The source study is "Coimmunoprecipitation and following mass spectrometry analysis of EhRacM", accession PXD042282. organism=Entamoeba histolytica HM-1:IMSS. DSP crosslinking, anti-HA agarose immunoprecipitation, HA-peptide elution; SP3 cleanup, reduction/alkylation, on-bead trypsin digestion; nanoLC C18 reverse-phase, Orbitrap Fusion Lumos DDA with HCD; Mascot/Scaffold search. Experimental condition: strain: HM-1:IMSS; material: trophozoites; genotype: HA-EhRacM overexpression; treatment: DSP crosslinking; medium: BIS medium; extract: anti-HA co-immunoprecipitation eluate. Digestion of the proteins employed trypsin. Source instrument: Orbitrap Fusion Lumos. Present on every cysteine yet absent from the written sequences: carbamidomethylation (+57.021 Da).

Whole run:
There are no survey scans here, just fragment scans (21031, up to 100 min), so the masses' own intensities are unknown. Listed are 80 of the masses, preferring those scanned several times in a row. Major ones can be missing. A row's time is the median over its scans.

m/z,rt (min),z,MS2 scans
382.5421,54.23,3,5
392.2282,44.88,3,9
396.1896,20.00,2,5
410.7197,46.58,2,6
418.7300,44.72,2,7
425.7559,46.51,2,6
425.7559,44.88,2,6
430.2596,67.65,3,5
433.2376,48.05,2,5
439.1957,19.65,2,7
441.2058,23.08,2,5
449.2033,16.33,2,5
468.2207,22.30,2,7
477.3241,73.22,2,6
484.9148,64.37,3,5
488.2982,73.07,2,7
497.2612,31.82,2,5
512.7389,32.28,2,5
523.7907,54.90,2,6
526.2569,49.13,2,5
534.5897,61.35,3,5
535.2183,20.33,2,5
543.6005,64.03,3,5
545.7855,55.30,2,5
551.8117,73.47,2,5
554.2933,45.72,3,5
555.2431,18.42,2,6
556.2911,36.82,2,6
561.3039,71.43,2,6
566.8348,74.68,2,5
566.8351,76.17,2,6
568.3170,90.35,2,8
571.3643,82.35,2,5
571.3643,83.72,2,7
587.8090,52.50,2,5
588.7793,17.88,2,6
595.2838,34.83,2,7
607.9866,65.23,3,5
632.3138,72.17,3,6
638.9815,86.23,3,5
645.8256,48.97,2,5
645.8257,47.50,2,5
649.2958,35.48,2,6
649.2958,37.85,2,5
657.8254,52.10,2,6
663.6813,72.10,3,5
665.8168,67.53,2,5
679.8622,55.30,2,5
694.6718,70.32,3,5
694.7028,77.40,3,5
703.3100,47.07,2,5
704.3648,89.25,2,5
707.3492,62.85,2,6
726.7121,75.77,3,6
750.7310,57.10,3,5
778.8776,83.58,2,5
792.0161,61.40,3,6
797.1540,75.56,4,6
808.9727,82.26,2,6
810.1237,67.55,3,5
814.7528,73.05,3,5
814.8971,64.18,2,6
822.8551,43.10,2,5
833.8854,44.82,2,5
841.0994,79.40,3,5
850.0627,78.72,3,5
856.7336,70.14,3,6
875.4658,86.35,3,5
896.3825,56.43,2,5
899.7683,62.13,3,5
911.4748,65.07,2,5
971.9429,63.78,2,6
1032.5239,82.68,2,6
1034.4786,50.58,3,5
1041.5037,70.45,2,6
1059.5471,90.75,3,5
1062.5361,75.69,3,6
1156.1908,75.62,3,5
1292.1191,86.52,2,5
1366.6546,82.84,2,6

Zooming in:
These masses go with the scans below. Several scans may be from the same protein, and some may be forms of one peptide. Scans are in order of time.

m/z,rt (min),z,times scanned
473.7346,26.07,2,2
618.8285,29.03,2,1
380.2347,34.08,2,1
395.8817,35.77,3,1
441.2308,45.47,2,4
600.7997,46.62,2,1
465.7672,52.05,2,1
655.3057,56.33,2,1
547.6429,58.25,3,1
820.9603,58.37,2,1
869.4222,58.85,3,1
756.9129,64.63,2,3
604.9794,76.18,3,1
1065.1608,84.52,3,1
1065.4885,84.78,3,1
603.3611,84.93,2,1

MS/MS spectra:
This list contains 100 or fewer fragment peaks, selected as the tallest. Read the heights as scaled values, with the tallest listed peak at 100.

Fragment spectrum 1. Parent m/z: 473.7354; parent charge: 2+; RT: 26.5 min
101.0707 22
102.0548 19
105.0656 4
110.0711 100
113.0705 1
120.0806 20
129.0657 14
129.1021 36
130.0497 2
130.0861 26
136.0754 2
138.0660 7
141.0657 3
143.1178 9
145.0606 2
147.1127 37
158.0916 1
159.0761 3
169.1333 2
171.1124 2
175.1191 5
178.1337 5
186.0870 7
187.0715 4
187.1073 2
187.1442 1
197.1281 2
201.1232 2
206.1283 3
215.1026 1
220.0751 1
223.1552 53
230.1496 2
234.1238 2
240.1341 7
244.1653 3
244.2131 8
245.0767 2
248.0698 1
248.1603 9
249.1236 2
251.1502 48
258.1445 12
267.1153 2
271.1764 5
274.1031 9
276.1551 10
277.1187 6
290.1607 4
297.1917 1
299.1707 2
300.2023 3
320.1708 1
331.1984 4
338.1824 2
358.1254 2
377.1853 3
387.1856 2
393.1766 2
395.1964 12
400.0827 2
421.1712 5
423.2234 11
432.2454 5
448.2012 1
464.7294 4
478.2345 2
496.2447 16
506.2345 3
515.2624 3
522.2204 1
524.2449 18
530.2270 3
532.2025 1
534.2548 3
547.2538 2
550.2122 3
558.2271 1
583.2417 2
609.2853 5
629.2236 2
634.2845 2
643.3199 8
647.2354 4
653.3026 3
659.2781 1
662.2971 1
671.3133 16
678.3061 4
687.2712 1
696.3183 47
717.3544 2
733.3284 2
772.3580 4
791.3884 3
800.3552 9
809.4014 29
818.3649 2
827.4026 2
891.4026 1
Labelled peaks: y1 +K at 147.1127, y2 +E at 276.1551, y3 +F at 423.2234, y5 +GE at 609.2853, y6 +S at 696.3183, y7 +L at 809.4014, b2 +HL at 251.1502, b3 +S at 338.1824, b5 +GE at 524.2449, b6 +F at 671.3133, b7 +E at 800.3552, y1-H2O at 129.1021, y1-NH3 at 130.0861, y2-H2O at 258.1445, y4-H2O at 534.2548, y6-H2O at 678.3061, y7-H2O at 791.3884, b3-H2O at 320.1708, b5-H2O at 506.2345, b6-H2O at 653.3026, a2 at 223.1552, a6 at 643.3199, a7 at 772.3580, parent-H2O 2+ at 464.7294, int(SG) at 145.0606, int(GE-CO) at 159.0761, int(GE) at 187.0715, int(LS) at 201.1232, int(EF-CO) at 249.1236, int(SGE) at 274.1031, int(EF) at 277.1187, int(LSGE) at 387.1856, int(SGEF) at 421.1712, imm E at 102.0548, imm H at 110.0711, imm F at 120.0806
Possible identities:
#1 HLSGEFEK (0.99)

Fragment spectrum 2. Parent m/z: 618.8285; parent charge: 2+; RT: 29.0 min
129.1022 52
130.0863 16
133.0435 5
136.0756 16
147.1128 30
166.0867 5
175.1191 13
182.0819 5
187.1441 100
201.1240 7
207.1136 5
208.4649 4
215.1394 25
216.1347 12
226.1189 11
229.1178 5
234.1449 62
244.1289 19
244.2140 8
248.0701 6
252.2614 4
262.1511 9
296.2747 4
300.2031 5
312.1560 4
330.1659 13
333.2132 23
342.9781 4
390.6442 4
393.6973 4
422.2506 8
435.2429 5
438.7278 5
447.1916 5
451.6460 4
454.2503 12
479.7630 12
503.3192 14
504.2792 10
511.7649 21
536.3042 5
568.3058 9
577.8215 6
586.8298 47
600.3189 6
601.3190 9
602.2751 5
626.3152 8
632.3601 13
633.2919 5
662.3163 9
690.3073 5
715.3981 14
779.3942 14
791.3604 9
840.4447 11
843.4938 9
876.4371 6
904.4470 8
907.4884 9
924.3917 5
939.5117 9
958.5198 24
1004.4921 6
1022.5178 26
Labelled peaks: y1 +K at 147.1128, y2 +S at 234.1449, y3 +V at 333.2132, y5 +GI at 503.3192, y6 +E at 632.3601, y7 +M(ox) at 779.3942, y8 +K at 907.4884, y8 2+ at 454.2503, y9 +D at 1022.5178, y9 2+ at 511.7649, y10 2+ +L at 568.3058, b2 +TL at 215.1394, b3 +D at 330.1659, b7 at 791.3604, b8 +I at 904.4470, y1-H2O at 129.1022, y1-NH3 at 130.0863, y2-H2O at 216.1347, y7-CH4SO at 715.3981, y8-CH4SO at 843.4938, y8-CH4SO 2+ at 422.2506, y9-CH4SO at 958.5198, y9-CH4SO 2+ at 479.7630, y10-CH4SO 2+ at 536.3042, b3-H2O at 312.1560, b8-CH4SO at 840.4447, b9-CH4SO at 939.5117, a2 at 187.1441, parent-CH4SO 2+ at 586.8298, int(LD-CO) at 201.1240, int(LD) at 229.1178, int(DK) at 244.1289, int(M(ox)EGI) at 447.1916
Possible identities:
#1 TLDKM(ox)EGIVSK (0.99)

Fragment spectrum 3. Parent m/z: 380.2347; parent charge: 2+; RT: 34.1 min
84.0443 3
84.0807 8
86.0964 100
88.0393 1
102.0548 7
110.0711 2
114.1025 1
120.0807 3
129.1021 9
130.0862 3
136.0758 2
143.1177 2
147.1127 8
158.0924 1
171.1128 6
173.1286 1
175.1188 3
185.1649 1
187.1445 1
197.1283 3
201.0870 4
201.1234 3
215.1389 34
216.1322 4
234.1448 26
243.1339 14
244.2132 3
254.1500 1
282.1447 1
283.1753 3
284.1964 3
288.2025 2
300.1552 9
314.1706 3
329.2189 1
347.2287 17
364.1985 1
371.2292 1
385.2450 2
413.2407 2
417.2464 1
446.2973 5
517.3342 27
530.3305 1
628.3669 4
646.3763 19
Labelled peaks: y1 +K at 147.1127, y2 +S at 234.1448, y3 +I at 347.2287, y4 +V at 446.2973, y5 +A at 517.3342, y6 +E at 646.3763, b2 +LE at 243.1339, b3 +A at 314.1706, b4 +V at 413.2407, y1-H2O at 129.1021, y1-NH3 at 130.0862, y2-H2O at 216.1322, y3-H2O at 329.2189, y6-H2O at 628.3669, a2 at 215.1389, a4 at 385.2450, parent-H2O 2+ at 371.2292, int(AV-CO) at 143.1177, int(AV) at 171.1128, int(IS-CO) at 173.1286, int(EA) at 201.0870, int(IS) at 201.1234, int(EAV-H2O) at 282.1447, int(AVI) at 284.1964, int(EAV) at 300.1552, imm E-H2O at 84.0443, imm K-NH3 at 84.0807, imm L/I at 86.0964, imm E at 102.0548
Possible identities:
#1 LEAVISK (0.80)
#2 LEAVLSK (0.15)

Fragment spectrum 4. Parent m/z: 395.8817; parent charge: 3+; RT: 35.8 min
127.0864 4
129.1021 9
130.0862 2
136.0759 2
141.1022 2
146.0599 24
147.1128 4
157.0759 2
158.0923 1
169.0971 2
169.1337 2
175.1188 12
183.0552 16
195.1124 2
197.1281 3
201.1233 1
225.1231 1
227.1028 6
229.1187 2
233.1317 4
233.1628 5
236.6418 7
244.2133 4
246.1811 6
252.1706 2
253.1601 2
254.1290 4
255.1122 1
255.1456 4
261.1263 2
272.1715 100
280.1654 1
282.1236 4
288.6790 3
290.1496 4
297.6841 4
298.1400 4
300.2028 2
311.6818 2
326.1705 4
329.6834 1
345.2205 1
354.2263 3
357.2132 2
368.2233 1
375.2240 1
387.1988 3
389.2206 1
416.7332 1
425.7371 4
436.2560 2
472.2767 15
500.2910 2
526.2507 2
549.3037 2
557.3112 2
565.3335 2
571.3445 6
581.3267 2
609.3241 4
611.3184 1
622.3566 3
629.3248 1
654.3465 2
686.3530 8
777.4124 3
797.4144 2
Labelled peaks: y1 +R at 175.1188, y2 +P at 272.1715, y3 +D at 387.1988, y5 +EI at 629.3248, y7 +PA at 797.4144, b2 +M(ox)L at 261.1263, b3 +K at 389.2206, b3 2+ at 195.1124, b5 +PA at 557.3112, b6 +E at 686.3530, y1-NH3 at 158.0923, y2-NH3 at 255.1456, y5-H2O at 611.3184, b2-CH4SO at 197.1281, b6-CH4SO at 622.3566, a2 at 233.1317, int(PA-CO) at 141.1022, int(PA) at 169.0971, int(ID-CO) at 201.1233, int(ID) at 229.1187, int(PAE) at 298.1400, int(IDP) at 326.1705, int(PAEID) at 526.2507
Possible identities:
#1 M(ox)LKPAEIDPR (0.99)

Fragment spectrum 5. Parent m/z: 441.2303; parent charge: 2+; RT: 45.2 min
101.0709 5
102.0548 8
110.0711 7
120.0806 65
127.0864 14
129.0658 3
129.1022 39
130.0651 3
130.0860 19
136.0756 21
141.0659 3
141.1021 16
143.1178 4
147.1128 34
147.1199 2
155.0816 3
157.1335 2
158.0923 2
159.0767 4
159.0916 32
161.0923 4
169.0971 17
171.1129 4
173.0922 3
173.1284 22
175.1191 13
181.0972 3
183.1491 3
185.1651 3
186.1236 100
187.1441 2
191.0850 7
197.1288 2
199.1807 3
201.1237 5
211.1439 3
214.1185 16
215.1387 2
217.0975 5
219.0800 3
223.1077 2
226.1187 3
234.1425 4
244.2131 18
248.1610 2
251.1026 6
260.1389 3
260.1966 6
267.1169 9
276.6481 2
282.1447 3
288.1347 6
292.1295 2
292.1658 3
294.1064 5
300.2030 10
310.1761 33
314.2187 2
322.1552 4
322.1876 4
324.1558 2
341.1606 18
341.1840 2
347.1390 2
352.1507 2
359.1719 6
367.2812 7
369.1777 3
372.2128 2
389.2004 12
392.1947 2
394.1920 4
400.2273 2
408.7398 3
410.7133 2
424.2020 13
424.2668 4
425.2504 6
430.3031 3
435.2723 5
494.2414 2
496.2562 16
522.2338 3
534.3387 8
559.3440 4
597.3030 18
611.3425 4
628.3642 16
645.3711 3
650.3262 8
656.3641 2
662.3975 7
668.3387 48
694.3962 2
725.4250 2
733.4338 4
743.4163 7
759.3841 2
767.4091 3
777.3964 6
Labelled peaks: y1 +K at 147.1128, y2 +Y at 310.1761, y3 +W at 496.2562, y4 +T at 597.3030, y5 +A at 668.3387, y6 +V at 767.4091, b2 +NV at 214.1185, y1-H2O at 129.1022, y1-NH3 at 130.0860, y2-H2O at 292.1658, y5-H2O at 650.3262, b4-NH3 at 369.1777, a2 at 186.1236, int(ATW-H2O) at 341.1606, int(ATW) at 359.1719, int(ATWY) at 522.2338, imm Y at 136.0756, imm W at 159.0916
Possible identities:
#1 NVATWYK (0.99)

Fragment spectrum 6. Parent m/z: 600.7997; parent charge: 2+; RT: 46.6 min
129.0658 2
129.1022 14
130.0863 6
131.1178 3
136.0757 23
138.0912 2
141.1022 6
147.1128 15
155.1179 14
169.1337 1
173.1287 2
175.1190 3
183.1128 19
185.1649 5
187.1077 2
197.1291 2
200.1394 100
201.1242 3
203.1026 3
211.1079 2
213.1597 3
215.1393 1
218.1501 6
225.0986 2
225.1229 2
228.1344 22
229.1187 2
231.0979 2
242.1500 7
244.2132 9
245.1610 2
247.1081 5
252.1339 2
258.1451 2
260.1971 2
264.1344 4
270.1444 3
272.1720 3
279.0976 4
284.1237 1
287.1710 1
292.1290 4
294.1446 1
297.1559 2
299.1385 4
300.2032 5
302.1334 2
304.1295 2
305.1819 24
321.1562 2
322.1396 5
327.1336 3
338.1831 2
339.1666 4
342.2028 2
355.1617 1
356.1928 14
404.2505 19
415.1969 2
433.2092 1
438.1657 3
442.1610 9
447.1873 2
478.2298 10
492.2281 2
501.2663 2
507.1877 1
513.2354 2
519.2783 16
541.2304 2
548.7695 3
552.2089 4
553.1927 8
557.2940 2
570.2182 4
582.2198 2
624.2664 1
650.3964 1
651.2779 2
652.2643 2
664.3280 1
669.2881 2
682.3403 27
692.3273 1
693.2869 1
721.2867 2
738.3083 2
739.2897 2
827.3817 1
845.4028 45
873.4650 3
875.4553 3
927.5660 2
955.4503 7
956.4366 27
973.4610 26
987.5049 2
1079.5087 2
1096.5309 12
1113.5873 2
Labelled peaks: y1 +K at 147.1128, y2 +A at 218.1501, y3 +S at 305.1819, y4 +V at 404.2505, y5 +D at 519.2783, y6 +Y at 682.3403, y7 +Y at 845.4028, y8 +Q at 973.4610, b2 +NL at 228.1344, b3 +Q at 356.1928, y1-H2O at 129.1022, y1-NH3 at 130.0863, y2-NH3 at 201.1242, y3-H2O at 287.1710, y5-H2O at 501.2663, y6-H2O at 664.3280, y8-H2O at 955.4503, y8-NH3 at 956.4366, y8-H2O 2+ at 478.2298, b2-NH3 at 211.1079, b3-H2O at 338.1831, b3-NH3 at 339.1666, a2 at 200.1394, int(VS) at 187.1077, int(LQ) at 242.1500, int(VSA) at 258.1451, int(QY-CO) at 264.1344, int(YD) at 279.0976, int(DVS-H2O) at 284.1237, int(QY) at 292.1290, int(YY-CO) at 299.1385, int(DVS) at 302.1334, int(YY) at 327.1336, int(YYD) at 442.1610, int(YYDV) at 541.2304, int(QYYD) at 570.2182, imm Y at 136.0757
Possible identities:
#1 NLQYYDVSAK (0.99)

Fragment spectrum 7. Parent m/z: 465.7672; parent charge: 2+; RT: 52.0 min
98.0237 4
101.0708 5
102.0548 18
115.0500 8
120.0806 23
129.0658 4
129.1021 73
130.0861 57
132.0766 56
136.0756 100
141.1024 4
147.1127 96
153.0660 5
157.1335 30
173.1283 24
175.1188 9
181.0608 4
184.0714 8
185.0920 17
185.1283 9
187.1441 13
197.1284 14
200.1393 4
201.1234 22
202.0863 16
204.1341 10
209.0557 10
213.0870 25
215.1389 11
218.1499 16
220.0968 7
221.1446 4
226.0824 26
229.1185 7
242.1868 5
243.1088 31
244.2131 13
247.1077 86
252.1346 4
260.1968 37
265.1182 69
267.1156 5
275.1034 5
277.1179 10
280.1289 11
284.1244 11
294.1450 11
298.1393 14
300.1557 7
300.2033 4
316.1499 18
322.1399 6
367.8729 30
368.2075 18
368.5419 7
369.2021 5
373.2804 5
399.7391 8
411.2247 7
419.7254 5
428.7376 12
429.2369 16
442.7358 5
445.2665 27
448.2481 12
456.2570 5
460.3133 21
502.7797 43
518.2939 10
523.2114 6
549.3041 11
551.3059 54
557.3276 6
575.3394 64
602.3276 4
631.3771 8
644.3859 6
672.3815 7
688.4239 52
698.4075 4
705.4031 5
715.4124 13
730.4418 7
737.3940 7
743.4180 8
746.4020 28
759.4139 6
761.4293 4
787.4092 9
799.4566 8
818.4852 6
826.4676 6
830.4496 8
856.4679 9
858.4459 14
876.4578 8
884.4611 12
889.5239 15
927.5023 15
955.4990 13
Labelled peaks: y1 +K at 147.1127, y2 +L at 260.1968, y3 +I at 373.2804, y4 +S at 460.3133, y5 +D at 575.3394, y6 +I at 688.4239, b2 +NQ at 243.1088, y1-H2O at 129.1021, y1-NH3 at 130.0861, y2-H2O at 242.1868, y5-H2O at 557.3276, y7-NH3 at 799.4566, y7-H2O 2+ at 399.7391, b2-NH3 at 226.0824, int(IDS-H2O) at 298.1393, int(IDS) at 316.1499, int(IDSI) at 429.2369, imm Q at 101.0708
Possible identities:
#1 NQIDSILK (0.99)
Likely also present: EYPDALRPSFAK (3+), giving y2 at 218.1499, y5 at 549.3041, y6 at 705.4031, y7 at 818.4852, y8 at 889.5239

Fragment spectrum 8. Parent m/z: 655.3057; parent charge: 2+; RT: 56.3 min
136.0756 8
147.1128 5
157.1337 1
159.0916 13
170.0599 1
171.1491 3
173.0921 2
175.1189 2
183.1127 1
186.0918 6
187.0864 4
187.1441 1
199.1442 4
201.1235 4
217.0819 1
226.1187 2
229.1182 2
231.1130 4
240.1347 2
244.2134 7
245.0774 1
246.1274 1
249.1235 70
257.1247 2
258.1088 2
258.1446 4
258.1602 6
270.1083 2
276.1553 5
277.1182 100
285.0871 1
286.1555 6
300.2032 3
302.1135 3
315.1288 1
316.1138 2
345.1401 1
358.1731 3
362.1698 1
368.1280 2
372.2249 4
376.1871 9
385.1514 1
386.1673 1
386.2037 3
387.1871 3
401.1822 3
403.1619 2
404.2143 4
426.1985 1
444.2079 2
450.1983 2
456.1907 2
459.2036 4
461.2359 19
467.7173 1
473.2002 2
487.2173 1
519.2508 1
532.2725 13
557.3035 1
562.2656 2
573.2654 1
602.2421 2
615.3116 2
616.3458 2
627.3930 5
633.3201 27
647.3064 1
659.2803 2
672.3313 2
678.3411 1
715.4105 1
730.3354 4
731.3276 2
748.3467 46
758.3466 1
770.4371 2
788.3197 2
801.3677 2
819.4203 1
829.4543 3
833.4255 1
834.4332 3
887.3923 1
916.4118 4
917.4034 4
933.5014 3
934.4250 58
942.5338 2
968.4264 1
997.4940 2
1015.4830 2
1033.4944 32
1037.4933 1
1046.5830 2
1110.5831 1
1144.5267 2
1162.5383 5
Labelled peaks: y1 +K at 147.1128, y2 +E at 276.1553, y3 +Q at 404.2143, y4 +G at 461.2359, y5 +A at 532.2725, y6 +T at 633.3201, y7 +D at 748.3467, y8 +W at 934.4250, y8 2+ at 467.7173, y9 +V at 1033.4944, y10 +E at 1162.5383, b2 +FE at 277.1182, b3 +V at 376.1871, b4 +W at 562.2656, y2-H2O at 258.1446, y3-H2O at 386.2037, y3-NH3 at 387.1871, y4-NH3 at 444.2079, y6-H2O at 615.3116, y7-H2O at 730.3354, y7-NH3 at 731.3276, y8-H2O at 916.4118, y8-NH3 at 917.4034, y8-NH3 2+ at 459.2036, y9-H2O at 1015.4830, y10-H2O at 1144.5267, b3-H2O at 358.1731, b5-H2O at 659.2803, a2 at 249.1235, int(TA) at 173.0921, int(EV-CO) at 201.1235, int(DT) at 217.0819, int(EV) at 229.1182, int(AGQ) at 257.1247, int(QE) at 258.1088, int(VW-CO) at 258.1602, int(VW) at 286.1555, int(WD) at 302.1135, int(GQE) at 315.1288, int(DTAG) at 345.1401, int(WDT-H2O) at 385.1514, int(AGQE) at 386.1673, int(VWD) at 401.1822, int(WDT) at 403.1619, imm W at 159.0916
Possible identities:
#1 FEVWDTAGQEK (0.99)

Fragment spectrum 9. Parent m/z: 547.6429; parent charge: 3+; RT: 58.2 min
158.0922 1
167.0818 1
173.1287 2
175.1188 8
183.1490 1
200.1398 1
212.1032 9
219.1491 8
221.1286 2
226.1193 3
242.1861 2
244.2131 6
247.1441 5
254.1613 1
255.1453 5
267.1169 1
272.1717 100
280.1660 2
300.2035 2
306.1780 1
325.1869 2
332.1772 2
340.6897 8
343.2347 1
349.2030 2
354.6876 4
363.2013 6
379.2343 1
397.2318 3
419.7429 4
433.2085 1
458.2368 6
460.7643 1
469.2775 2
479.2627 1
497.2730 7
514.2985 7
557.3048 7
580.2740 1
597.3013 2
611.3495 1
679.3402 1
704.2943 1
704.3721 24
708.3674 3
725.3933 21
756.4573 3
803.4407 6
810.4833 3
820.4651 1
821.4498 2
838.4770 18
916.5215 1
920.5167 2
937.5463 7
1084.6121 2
Labelled peaks: y1 +R at 175.1188, y2 +P at 272.1717, y4 +AD at 458.2368, y5 +V at 557.3048, y6 +F at 704.3721, y7 +V at 803.4407, y8 +L at 916.5215, b2 +KL at 242.1861, b3 +T at 343.2347, b5 +GN at 514.2985, b6 +P at 611.3495, b6 2+ at 306.1780, b7 +N at 725.3933, b7 2+ at 363.2013, b8 +L at 838.4770, b8 2+ at 419.7429, b9 +V at 937.5463, b9 2+ at 469.2775, b10 +F at 1084.6121, y1-NH3 at 158.0922, y2-H2O at 254.1613, y2-NH3 at 255.1453, b5-NH3 at 497.2730, b7-NH3 at 708.3674, b7-NH3 2+ at 354.6876, b8-H2O at 820.4651, b8-NH3 at 821.4498, b9-NH3 at 920.5167, b9-NH3 2+ at 460.7643, a8 at 810.4833, int(NP) at 212.1032, int(VF-CO) at 219.1491, int(VF) at 247.1441, int(PNL) at 325.1869, int(FVAD) at 433.2085
Possible identities:
#1 KLTGNPNLVFVADPR (0.99)

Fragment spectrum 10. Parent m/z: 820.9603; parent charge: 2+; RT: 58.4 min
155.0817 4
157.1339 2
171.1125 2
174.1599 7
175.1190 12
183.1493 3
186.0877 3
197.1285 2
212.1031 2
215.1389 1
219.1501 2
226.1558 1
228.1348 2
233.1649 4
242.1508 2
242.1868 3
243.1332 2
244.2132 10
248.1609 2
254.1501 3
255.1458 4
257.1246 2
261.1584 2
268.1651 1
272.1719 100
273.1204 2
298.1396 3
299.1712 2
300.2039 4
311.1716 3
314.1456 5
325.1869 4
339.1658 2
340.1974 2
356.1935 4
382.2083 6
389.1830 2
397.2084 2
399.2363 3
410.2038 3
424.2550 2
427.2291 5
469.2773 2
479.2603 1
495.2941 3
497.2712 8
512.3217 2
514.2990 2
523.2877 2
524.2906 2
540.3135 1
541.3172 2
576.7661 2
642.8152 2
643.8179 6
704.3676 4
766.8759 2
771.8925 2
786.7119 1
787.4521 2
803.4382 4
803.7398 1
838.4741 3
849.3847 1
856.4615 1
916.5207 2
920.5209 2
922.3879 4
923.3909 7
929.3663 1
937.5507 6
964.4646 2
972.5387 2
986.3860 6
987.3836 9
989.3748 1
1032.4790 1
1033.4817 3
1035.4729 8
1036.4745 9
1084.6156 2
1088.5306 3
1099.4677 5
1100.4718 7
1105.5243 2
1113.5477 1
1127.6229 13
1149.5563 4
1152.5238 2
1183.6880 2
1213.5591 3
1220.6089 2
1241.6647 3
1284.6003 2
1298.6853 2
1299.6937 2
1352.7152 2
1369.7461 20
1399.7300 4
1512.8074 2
Same neutral mass as scan 9, in a different charge state and at about the same time. Shared peaks include that scan's b9, b9 2+, b10, y1, y2, y6, y7 and y8.
Labelled peaks: y1 +R at 175.1190, y2 +P at 272.1719, y6 at 704.3676, y7 +V at 803.4382, y8 +L at 916.5207, y10 +PN at 1127.6229, y11 +N at 1241.6647, y12 +G at 1298.6853, y13 +T at 1399.7300, y14 +L at 1512.8074, b2 +KL at 242.1868, b5 +TGN at 514.2990, b8 +PNL at 838.4741, b9 +V at 937.5507, b9 2+ at 469.2773, b10 +F at 1084.6156, b11 +V at 1183.6880, b13 +AD at 1369.7461, y2-NH3 at 255.1458, b5-NH3 at 497.2712, b9-NH3 at 920.5209, b13-NH3 at 1352.7152, int(LT-H2O) at 197.1285, int(NP) at 212.1031, int(LT) at 215.1389, int(NL) at 228.1348, int(TGN) at 273.1204, int(PNL) at 325.1869, int(PNLV) at 424.2550, y12 13C at 1299.6937
Possible identities:
#1 KLTGNPNLVFVADPR (0.99)
Likely also present: LGANAILGCSM(ox)SICR (2+), giving b2 at 171.1125, b3 at 242.1508, b4 at 356.1935, b5 at 427.2291, b6 at 540.3135, y7 at 929.3663, y8 at 986.3860, y9 at 1099.4677

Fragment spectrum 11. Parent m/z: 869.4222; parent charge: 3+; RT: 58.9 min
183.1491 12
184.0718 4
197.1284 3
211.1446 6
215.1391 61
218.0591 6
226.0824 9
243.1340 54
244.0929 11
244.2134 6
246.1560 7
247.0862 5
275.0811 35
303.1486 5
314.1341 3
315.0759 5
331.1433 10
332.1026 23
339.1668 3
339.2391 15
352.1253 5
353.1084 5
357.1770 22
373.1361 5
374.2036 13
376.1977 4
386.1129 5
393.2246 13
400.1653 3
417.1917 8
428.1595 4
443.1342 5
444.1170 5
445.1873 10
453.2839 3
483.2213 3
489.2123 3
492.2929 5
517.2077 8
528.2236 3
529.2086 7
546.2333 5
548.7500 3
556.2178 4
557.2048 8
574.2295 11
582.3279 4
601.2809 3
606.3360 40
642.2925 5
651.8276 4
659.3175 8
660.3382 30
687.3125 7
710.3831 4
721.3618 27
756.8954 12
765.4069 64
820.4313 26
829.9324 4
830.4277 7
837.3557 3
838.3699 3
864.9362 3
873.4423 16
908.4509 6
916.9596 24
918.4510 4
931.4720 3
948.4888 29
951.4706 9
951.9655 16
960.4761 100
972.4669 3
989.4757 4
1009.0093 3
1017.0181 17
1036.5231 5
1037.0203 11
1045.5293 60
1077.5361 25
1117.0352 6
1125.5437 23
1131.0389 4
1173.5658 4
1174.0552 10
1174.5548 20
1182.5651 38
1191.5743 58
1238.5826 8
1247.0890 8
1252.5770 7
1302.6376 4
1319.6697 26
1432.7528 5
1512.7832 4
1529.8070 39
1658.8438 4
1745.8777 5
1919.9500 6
Labelled peaks: y2 +AR at 246.1560, y3 +F at 393.2246, y4 +V at 492.2929, y5 +N at 606.3360, y6 +D at 721.3618, y7 +V at 820.4313, y8 +Q at 948.4888, y9 +E at 1077.5361, y10 +N at 1191.5743, y11 +K at 1319.6697, y11 2+ at 660.3382, y12 +I at 1432.7528, y13 +P at 1529.8070, y13 2+ at 765.4069, y14 +E at 1658.8438, y14 2+ at 829.9324, y15 +S at 1745.8777, y15 2+ at 873.4423, y16 2+ +S at 916.9596, y17 +S at 1919.9500, y17 2+ at 960.4761, y18 2+ +I at 1017.0181, y19 2+ +G at 1045.5293, y20 2+ +C at 1125.5437, y21 2+ +N at 1182.5651, y22 2+ +E at 1247.0890, b2 +LE at 243.1340, b3 +N at 357.1770, b4 +C at 517.2077, b5 +G at 574.2295, b6 +I at 687.3125, y3-NH3 at 376.1977, y10-H2O at 1173.5658, y10-NH3 at 1174.5548, y11-NH3 at 1302.6376, y11-NH3 2+ at 651.8276, y13-NH3 at 1512.7832, y13-NH3 2+ at 756.8954, y15-NH3 2+ at 864.9362, y16-NH3 2+ at 908.4509, y17-H2O 2+ at 951.4706, y17-NH3 2+ at 951.9655, y19-H2O 2+ at 1036.5231, y19-NH3 2+ at 1037.0203, y20-NH3 2+ at 1117.0352, y21-NH3 2+ at 1174.0552, y22-NH3 2+ at 1238.5826, b3-H2O at 339.1668, b5-H2O at 556.2178, b5-NH3 at 557.2048, a2 at 215.1391, a4 at 489.2123, a5 at 546.2333, a6 at 659.3175, int(PI-CO) at 183.1491, int(PI) at 211.1446, int(CG) at 218.0591, int(EN-H2O) at 226.0824, int(EN) at 244.0929, int(NC-CO) at 247.0862, int(NC) at 275.0811, int(SEP) at 314.1341, int(CGI) at 331.1433, int(NCG) at 332.1026, int(PIK) at 339.2391, int(NCGI) at 445.1873, int(PIKN) at 453.2839, int(PIKNE) at 582.3279, int(PIKNEQ) at 710.3831, y14 2+ 13C at 830.4277
Possible identities:
#1 LENCGISSSEPIKNEQVDNVFAR (0.99)

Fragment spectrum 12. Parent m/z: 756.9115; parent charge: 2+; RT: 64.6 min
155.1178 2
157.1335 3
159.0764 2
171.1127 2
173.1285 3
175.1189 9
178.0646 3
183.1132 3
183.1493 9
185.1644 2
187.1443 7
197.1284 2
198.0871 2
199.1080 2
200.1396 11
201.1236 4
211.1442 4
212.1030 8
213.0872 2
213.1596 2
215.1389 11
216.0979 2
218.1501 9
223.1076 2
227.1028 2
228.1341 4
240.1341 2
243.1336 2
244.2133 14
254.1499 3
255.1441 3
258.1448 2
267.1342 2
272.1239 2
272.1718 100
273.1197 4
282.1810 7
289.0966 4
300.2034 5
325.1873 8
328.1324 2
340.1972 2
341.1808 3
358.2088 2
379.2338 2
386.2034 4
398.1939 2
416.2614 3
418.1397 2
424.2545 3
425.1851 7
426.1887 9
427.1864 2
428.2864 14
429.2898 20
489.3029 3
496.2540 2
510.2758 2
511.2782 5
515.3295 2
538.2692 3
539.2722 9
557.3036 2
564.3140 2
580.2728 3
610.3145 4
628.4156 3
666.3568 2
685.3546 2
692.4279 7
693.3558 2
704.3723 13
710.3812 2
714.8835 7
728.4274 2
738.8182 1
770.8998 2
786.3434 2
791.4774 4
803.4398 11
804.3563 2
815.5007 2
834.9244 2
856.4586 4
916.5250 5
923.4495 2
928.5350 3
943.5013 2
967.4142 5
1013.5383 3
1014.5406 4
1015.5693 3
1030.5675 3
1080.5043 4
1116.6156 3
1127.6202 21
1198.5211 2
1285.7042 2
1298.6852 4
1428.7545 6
Relative to scan 10, this peptide measures about 128.10 Da lighter. Recurring here: that scan's y1, y2, y6, y7, y8, y10 and y12. Moved by the same mass: that scan's b5 to 386.2034 (b4 here), b8 to 710.3812 (b7 here).
Labelled peaks: y1 +R at 175.1189, y2 +P at 272.1718, y5 +VAD at 557.3036, y6 +F at 704.3723, y7 +V at 803.4398, y8 +L at 916.5250, y9 +N at 1030.5675, y10 +P at 1127.6202, y10 2+ at 564.3140, y12 +GN at 1298.6852, b2 +LT at 215.1389, b4 +GN at 386.2034, b7 +PNL at 710.3812, y2-NH3 at 255.1441, y9-NH3 at 1013.5383, b2-H2O at 197.1284, b3-H2O at 254.1499, b6-NH3 at 580.2728, b7-NH3 at 693.3558, a2 at 187.1443, a4 at 358.2088, int(TG) at 159.0764, int(VA) at 171.1127, int(LV-CO) at 185.1644, int(NL-CO) at 200.1396, int(NP) at 212.1030, int(DP) at 213.0872, int(LV) at 213.1596, int(NL) at 228.1341, int(TGN) at 273.1197, int(PNL) at 325.1873, int(PNLV) at 424.2545
Possible identities:
#1 LTGNPNLVFVADPR (0.99)

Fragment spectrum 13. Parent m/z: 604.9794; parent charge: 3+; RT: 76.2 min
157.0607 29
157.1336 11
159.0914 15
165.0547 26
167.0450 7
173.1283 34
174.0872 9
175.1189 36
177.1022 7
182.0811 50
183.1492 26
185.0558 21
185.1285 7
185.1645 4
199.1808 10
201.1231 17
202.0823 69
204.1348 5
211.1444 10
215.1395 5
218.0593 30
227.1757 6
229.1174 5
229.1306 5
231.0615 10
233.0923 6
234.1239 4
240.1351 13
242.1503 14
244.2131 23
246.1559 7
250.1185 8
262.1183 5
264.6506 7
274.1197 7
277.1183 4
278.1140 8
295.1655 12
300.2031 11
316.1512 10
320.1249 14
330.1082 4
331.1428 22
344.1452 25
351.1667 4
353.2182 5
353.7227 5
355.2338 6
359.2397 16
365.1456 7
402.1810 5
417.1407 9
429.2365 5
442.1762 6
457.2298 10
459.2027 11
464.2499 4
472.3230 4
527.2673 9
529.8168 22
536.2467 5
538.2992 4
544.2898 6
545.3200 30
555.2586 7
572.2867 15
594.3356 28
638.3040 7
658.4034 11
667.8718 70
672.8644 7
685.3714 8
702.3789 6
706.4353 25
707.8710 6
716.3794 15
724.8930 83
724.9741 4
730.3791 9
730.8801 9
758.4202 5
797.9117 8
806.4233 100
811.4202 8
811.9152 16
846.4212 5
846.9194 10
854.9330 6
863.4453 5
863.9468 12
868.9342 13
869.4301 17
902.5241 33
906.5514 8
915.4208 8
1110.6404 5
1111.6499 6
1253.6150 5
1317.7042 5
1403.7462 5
Labelled peaks: y1 +R at 175.1189, y2 +A at 246.1559, y3 +I at 359.2397, y4 +W at 545.3200, y5 +L at 658.4034, y7 +PF at 902.5241, y8 2+ +R at 529.8168, y9 2+ +E at 594.3356, y10 2+ +F at 667.8718, y11 2+ +N at 724.8930, y12 2+ +Y at 806.4233, y13 2+ +N at 863.4453, b2 +SN at 202.0823, b3 +Y at 365.1456, y2-NH3 at 229.1306, y4-NH3 2+ at 264.6506, y10-NH3 at 1317.7042, y11-NH3 2+ at 716.3794, y12-NH3 2+ at 797.9117, y13-NH3 2+ at 854.9330, b2-NH3 at 185.0558, a2 at 174.0872, int(IA-CO) at 157.1336, int(IA) at 185.1285, int(NF-CO) at 234.1239, int(NY-CO) at 250.1185, int(NF) at 262.1183, int(FE) at 277.1183, int(NY) at 278.1140, int(PFLW) at 544.2898, imm W at 159.0914
Possible identities:
#1 SNYNFERPFLWIAR (0.99)

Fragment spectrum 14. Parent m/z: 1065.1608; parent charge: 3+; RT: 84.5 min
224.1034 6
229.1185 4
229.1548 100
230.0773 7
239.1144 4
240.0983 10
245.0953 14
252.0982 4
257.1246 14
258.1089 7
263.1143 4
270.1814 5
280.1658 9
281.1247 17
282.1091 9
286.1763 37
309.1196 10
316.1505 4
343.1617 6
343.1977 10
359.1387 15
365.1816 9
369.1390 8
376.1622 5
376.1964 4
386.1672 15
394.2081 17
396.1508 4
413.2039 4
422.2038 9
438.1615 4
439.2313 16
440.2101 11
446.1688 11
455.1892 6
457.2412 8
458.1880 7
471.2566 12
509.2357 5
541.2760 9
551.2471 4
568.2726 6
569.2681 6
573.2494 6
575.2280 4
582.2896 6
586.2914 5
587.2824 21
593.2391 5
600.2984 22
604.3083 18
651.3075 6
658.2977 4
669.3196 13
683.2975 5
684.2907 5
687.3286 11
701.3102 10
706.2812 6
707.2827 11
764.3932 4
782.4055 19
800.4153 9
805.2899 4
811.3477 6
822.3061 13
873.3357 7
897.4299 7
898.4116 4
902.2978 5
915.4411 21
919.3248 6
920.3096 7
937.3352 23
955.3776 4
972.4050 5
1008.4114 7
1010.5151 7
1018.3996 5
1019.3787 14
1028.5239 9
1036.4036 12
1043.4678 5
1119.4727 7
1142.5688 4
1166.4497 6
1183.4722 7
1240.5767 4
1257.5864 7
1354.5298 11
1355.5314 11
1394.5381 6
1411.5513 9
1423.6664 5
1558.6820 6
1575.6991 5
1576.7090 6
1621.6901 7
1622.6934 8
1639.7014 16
Labelled peaks: y2 +PI at 229.1548, y3 +G at 286.1763, y5 +GN at 457.2412, y6 +F at 604.3083, y15 at 1639.7014, b3 +TIQ at 343.1977, b4 +Q at 471.2566, b5 +E at 600.2984, b6 +S at 687.3286, b7 +I at 800.4153, b8 +D at 915.4411, b9 +I at 1028.5239, b10 +N at 1142.5688, b11 +D at 1257.5864, y5-NH3 at 440.2101, y6-NH3 at 587.2824, y15-CH4SO at 1575.6991, y15-H2O at 1621.6901, b5-H2O at 582.2896, b6-H2O at 669.3196, b7-H2O at 782.4055, b8-H2O at 897.4299, b8-NH3 at 898.4116, b9-H2O at 1010.5151, b11-NH3 at 1240.5767, b13-H2O at 1423.6664, int(ID) at 229.1185, int(ND) at 230.0773, int(QE-H2O) at 240.0983, int(PM(ox)) at 245.0953, int(QQ) at 257.1246, int(QE) at 258.1089, int(SID) at 316.1505, int(DIN) at 343.1617, int(PM(ox)N) at 359.1387, int(FGNG) at 376.1622, int(QQE) at 386.1672, int(DPSI) at 413.2039, int(PM(ox)NS) at 446.1688, int(DIND) at 458.1880, int(PM(ox)NSF) at 593.2391, int(PM(ox)NSFN) at 707.2827, y15-CH4SO 13C at 1576.7090, y15-H2O 13C at 1622.6934
Possible identities:
#1 TIQQESIDINDPSIPM(ox)NSFNDDVFGNGPI (0.99)

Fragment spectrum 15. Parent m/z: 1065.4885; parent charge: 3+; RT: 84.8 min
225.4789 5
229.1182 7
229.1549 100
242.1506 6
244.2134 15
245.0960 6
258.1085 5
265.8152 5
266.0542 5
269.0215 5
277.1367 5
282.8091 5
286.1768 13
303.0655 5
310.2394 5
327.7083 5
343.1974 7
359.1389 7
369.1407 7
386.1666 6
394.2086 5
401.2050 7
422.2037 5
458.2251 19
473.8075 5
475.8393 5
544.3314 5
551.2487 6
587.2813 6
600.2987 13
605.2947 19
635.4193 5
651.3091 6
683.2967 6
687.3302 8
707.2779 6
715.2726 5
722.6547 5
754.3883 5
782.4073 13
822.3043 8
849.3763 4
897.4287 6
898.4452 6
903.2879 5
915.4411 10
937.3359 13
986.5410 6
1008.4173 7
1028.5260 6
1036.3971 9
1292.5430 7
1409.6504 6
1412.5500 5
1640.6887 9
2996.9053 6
Against scan 14, this peptide measures about 0.98 Da heavier. Recurring here: that scan's b3, b5, b6, b8, b9, y2 and y3. Shifted by that mass: scan 14's y5 to 458.2251, y6 to 605.2947, y15 to 1640.6887.
Labelled peaks: y2 +PI at 229.1549, y3 +G at 286.1768, y4 +N(deam) at 401.2050, y5 +G at 458.2251, y6 +F at 605.2947, y15 at 1640.6887, b3 +TIQ at 343.1974, b5 +QE at 600.2987, b6 +S at 687.3302, b8 +ID at 915.4411, b9 +I at 1028.5260, b7-H2O at 782.4073, b8-H2O at 897.4287, int(ID) at 229.1182, int(IQ) at 242.1506, int(PM(ox)) at 245.0960, int(QE) at 258.1085, int(PM(ox)N) at 359.1389, int(QQE) at 386.1666, int(PM(ox)NSFN) at 707.2779
Possible identities:
#1 TIQQESIDINDPSIPM(ox)NSFNDDVFGN(deam)GPI (0.90)

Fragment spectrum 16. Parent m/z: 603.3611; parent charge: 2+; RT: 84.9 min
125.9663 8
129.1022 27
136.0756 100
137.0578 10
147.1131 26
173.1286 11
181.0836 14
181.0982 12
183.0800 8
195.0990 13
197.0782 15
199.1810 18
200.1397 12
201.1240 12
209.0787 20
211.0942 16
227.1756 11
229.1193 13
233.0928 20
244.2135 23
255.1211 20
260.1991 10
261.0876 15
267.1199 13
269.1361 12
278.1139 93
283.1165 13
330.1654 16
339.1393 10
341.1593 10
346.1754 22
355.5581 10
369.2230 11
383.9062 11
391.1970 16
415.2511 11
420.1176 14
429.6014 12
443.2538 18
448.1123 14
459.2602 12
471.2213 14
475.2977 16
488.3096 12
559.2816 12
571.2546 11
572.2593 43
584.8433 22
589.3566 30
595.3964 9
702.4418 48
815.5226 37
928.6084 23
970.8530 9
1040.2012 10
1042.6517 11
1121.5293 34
Labelled peaks: y1 +K at 147.1131, y2 +L at 260.1991, y4 +DL at 488.3096, y5 +T at 589.3566, y6 +L at 702.4418, y7 +L at 815.5226, y8 +L at 928.6084, y9 +N at 1042.6517, b2 +YN at 278.1139, b3 +L at 391.1970, y1-H2O at 129.1022, b2-NH3 at 261.0876, int(LTD) at 330.1654, int(LLTD) at 443.2538, imm Y at 136.0756
Possible identities:
#1 YNLLLTDLLK (0.99)

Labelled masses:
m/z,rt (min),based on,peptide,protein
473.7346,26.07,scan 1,HLSGEFEK,GTP-binding nuclear protein (C4LSY9)
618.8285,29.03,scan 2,TLDKM(ox)EGIVSK,LIM zinc finger domain containing protein (C4M6N7)
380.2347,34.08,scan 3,LEAVISK (I or L uncertain),LIM zinc finger domain containing protein (C4M6N7)
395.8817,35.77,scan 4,M(ox)LKPAEIDPR,GTP-binding nuclear protein (C4LSY9)
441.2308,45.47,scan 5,NVATWYK,GTP-binding nuclear protein (C4LSY9)
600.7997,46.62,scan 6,NLQYYDVSAK,GTP-binding nuclear protein (C4LSY9)
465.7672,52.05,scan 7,NQIDSILK,LIM zinc finger domain containing protein (C4M6N7)
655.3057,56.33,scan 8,FEVWDTAGQEK,GTP-binding nuclear protein (C4LSY9)
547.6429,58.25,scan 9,KLTGNPNLVFVADPR,GTP-binding nuclear protein (C4LSY9)
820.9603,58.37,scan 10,KLTGNPNLVFVADPR,GTP-binding nuclear protein (C4LSY9)
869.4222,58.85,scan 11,LENCGISSSEPIKNEQVDNVFAR,LIM zinc finger domain containing protein (C4M6N7)
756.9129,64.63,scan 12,LTGNPNLVFVADPR,GTP-binding nuclear protein (C4LSY9)
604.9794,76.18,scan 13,SNYNFERPFLWIAR,GTP-binding nuclear protein (C4LSY9)
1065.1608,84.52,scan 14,TIQQESIDINDPSIPM(ox)NSFNDDVFGNGPI,GTP-binding nuclear protein (C4LSY9)
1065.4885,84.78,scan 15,TIQQESIDINDPSIPM(ox)NSFNDDVFGN(deam)GPI,GTP-binding nuclear protein (C4LSY9)
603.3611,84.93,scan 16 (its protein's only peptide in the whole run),YNLLLTDLLK,"Rho guanine nucleotide exchange factor, putative (C4LU20) (rests on one peptide)"

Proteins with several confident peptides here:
- Scans 1, 4, 5, 6, 8, 9, 10, 12, 13, 14 and 15: 9 peptides of GTP-binding nuclear protein (EHI_148190, C4LSY9). These scans cover residues 29-36, 60-70, 99-105 and 142-219 of its 219 residues.
- Scans 2, 3, 7 and 11: 4 peptides of LIM zinc finger domain containing protein (EHI_161940, C4M6N7). These scans cover residues 127-175 of its 179 residues.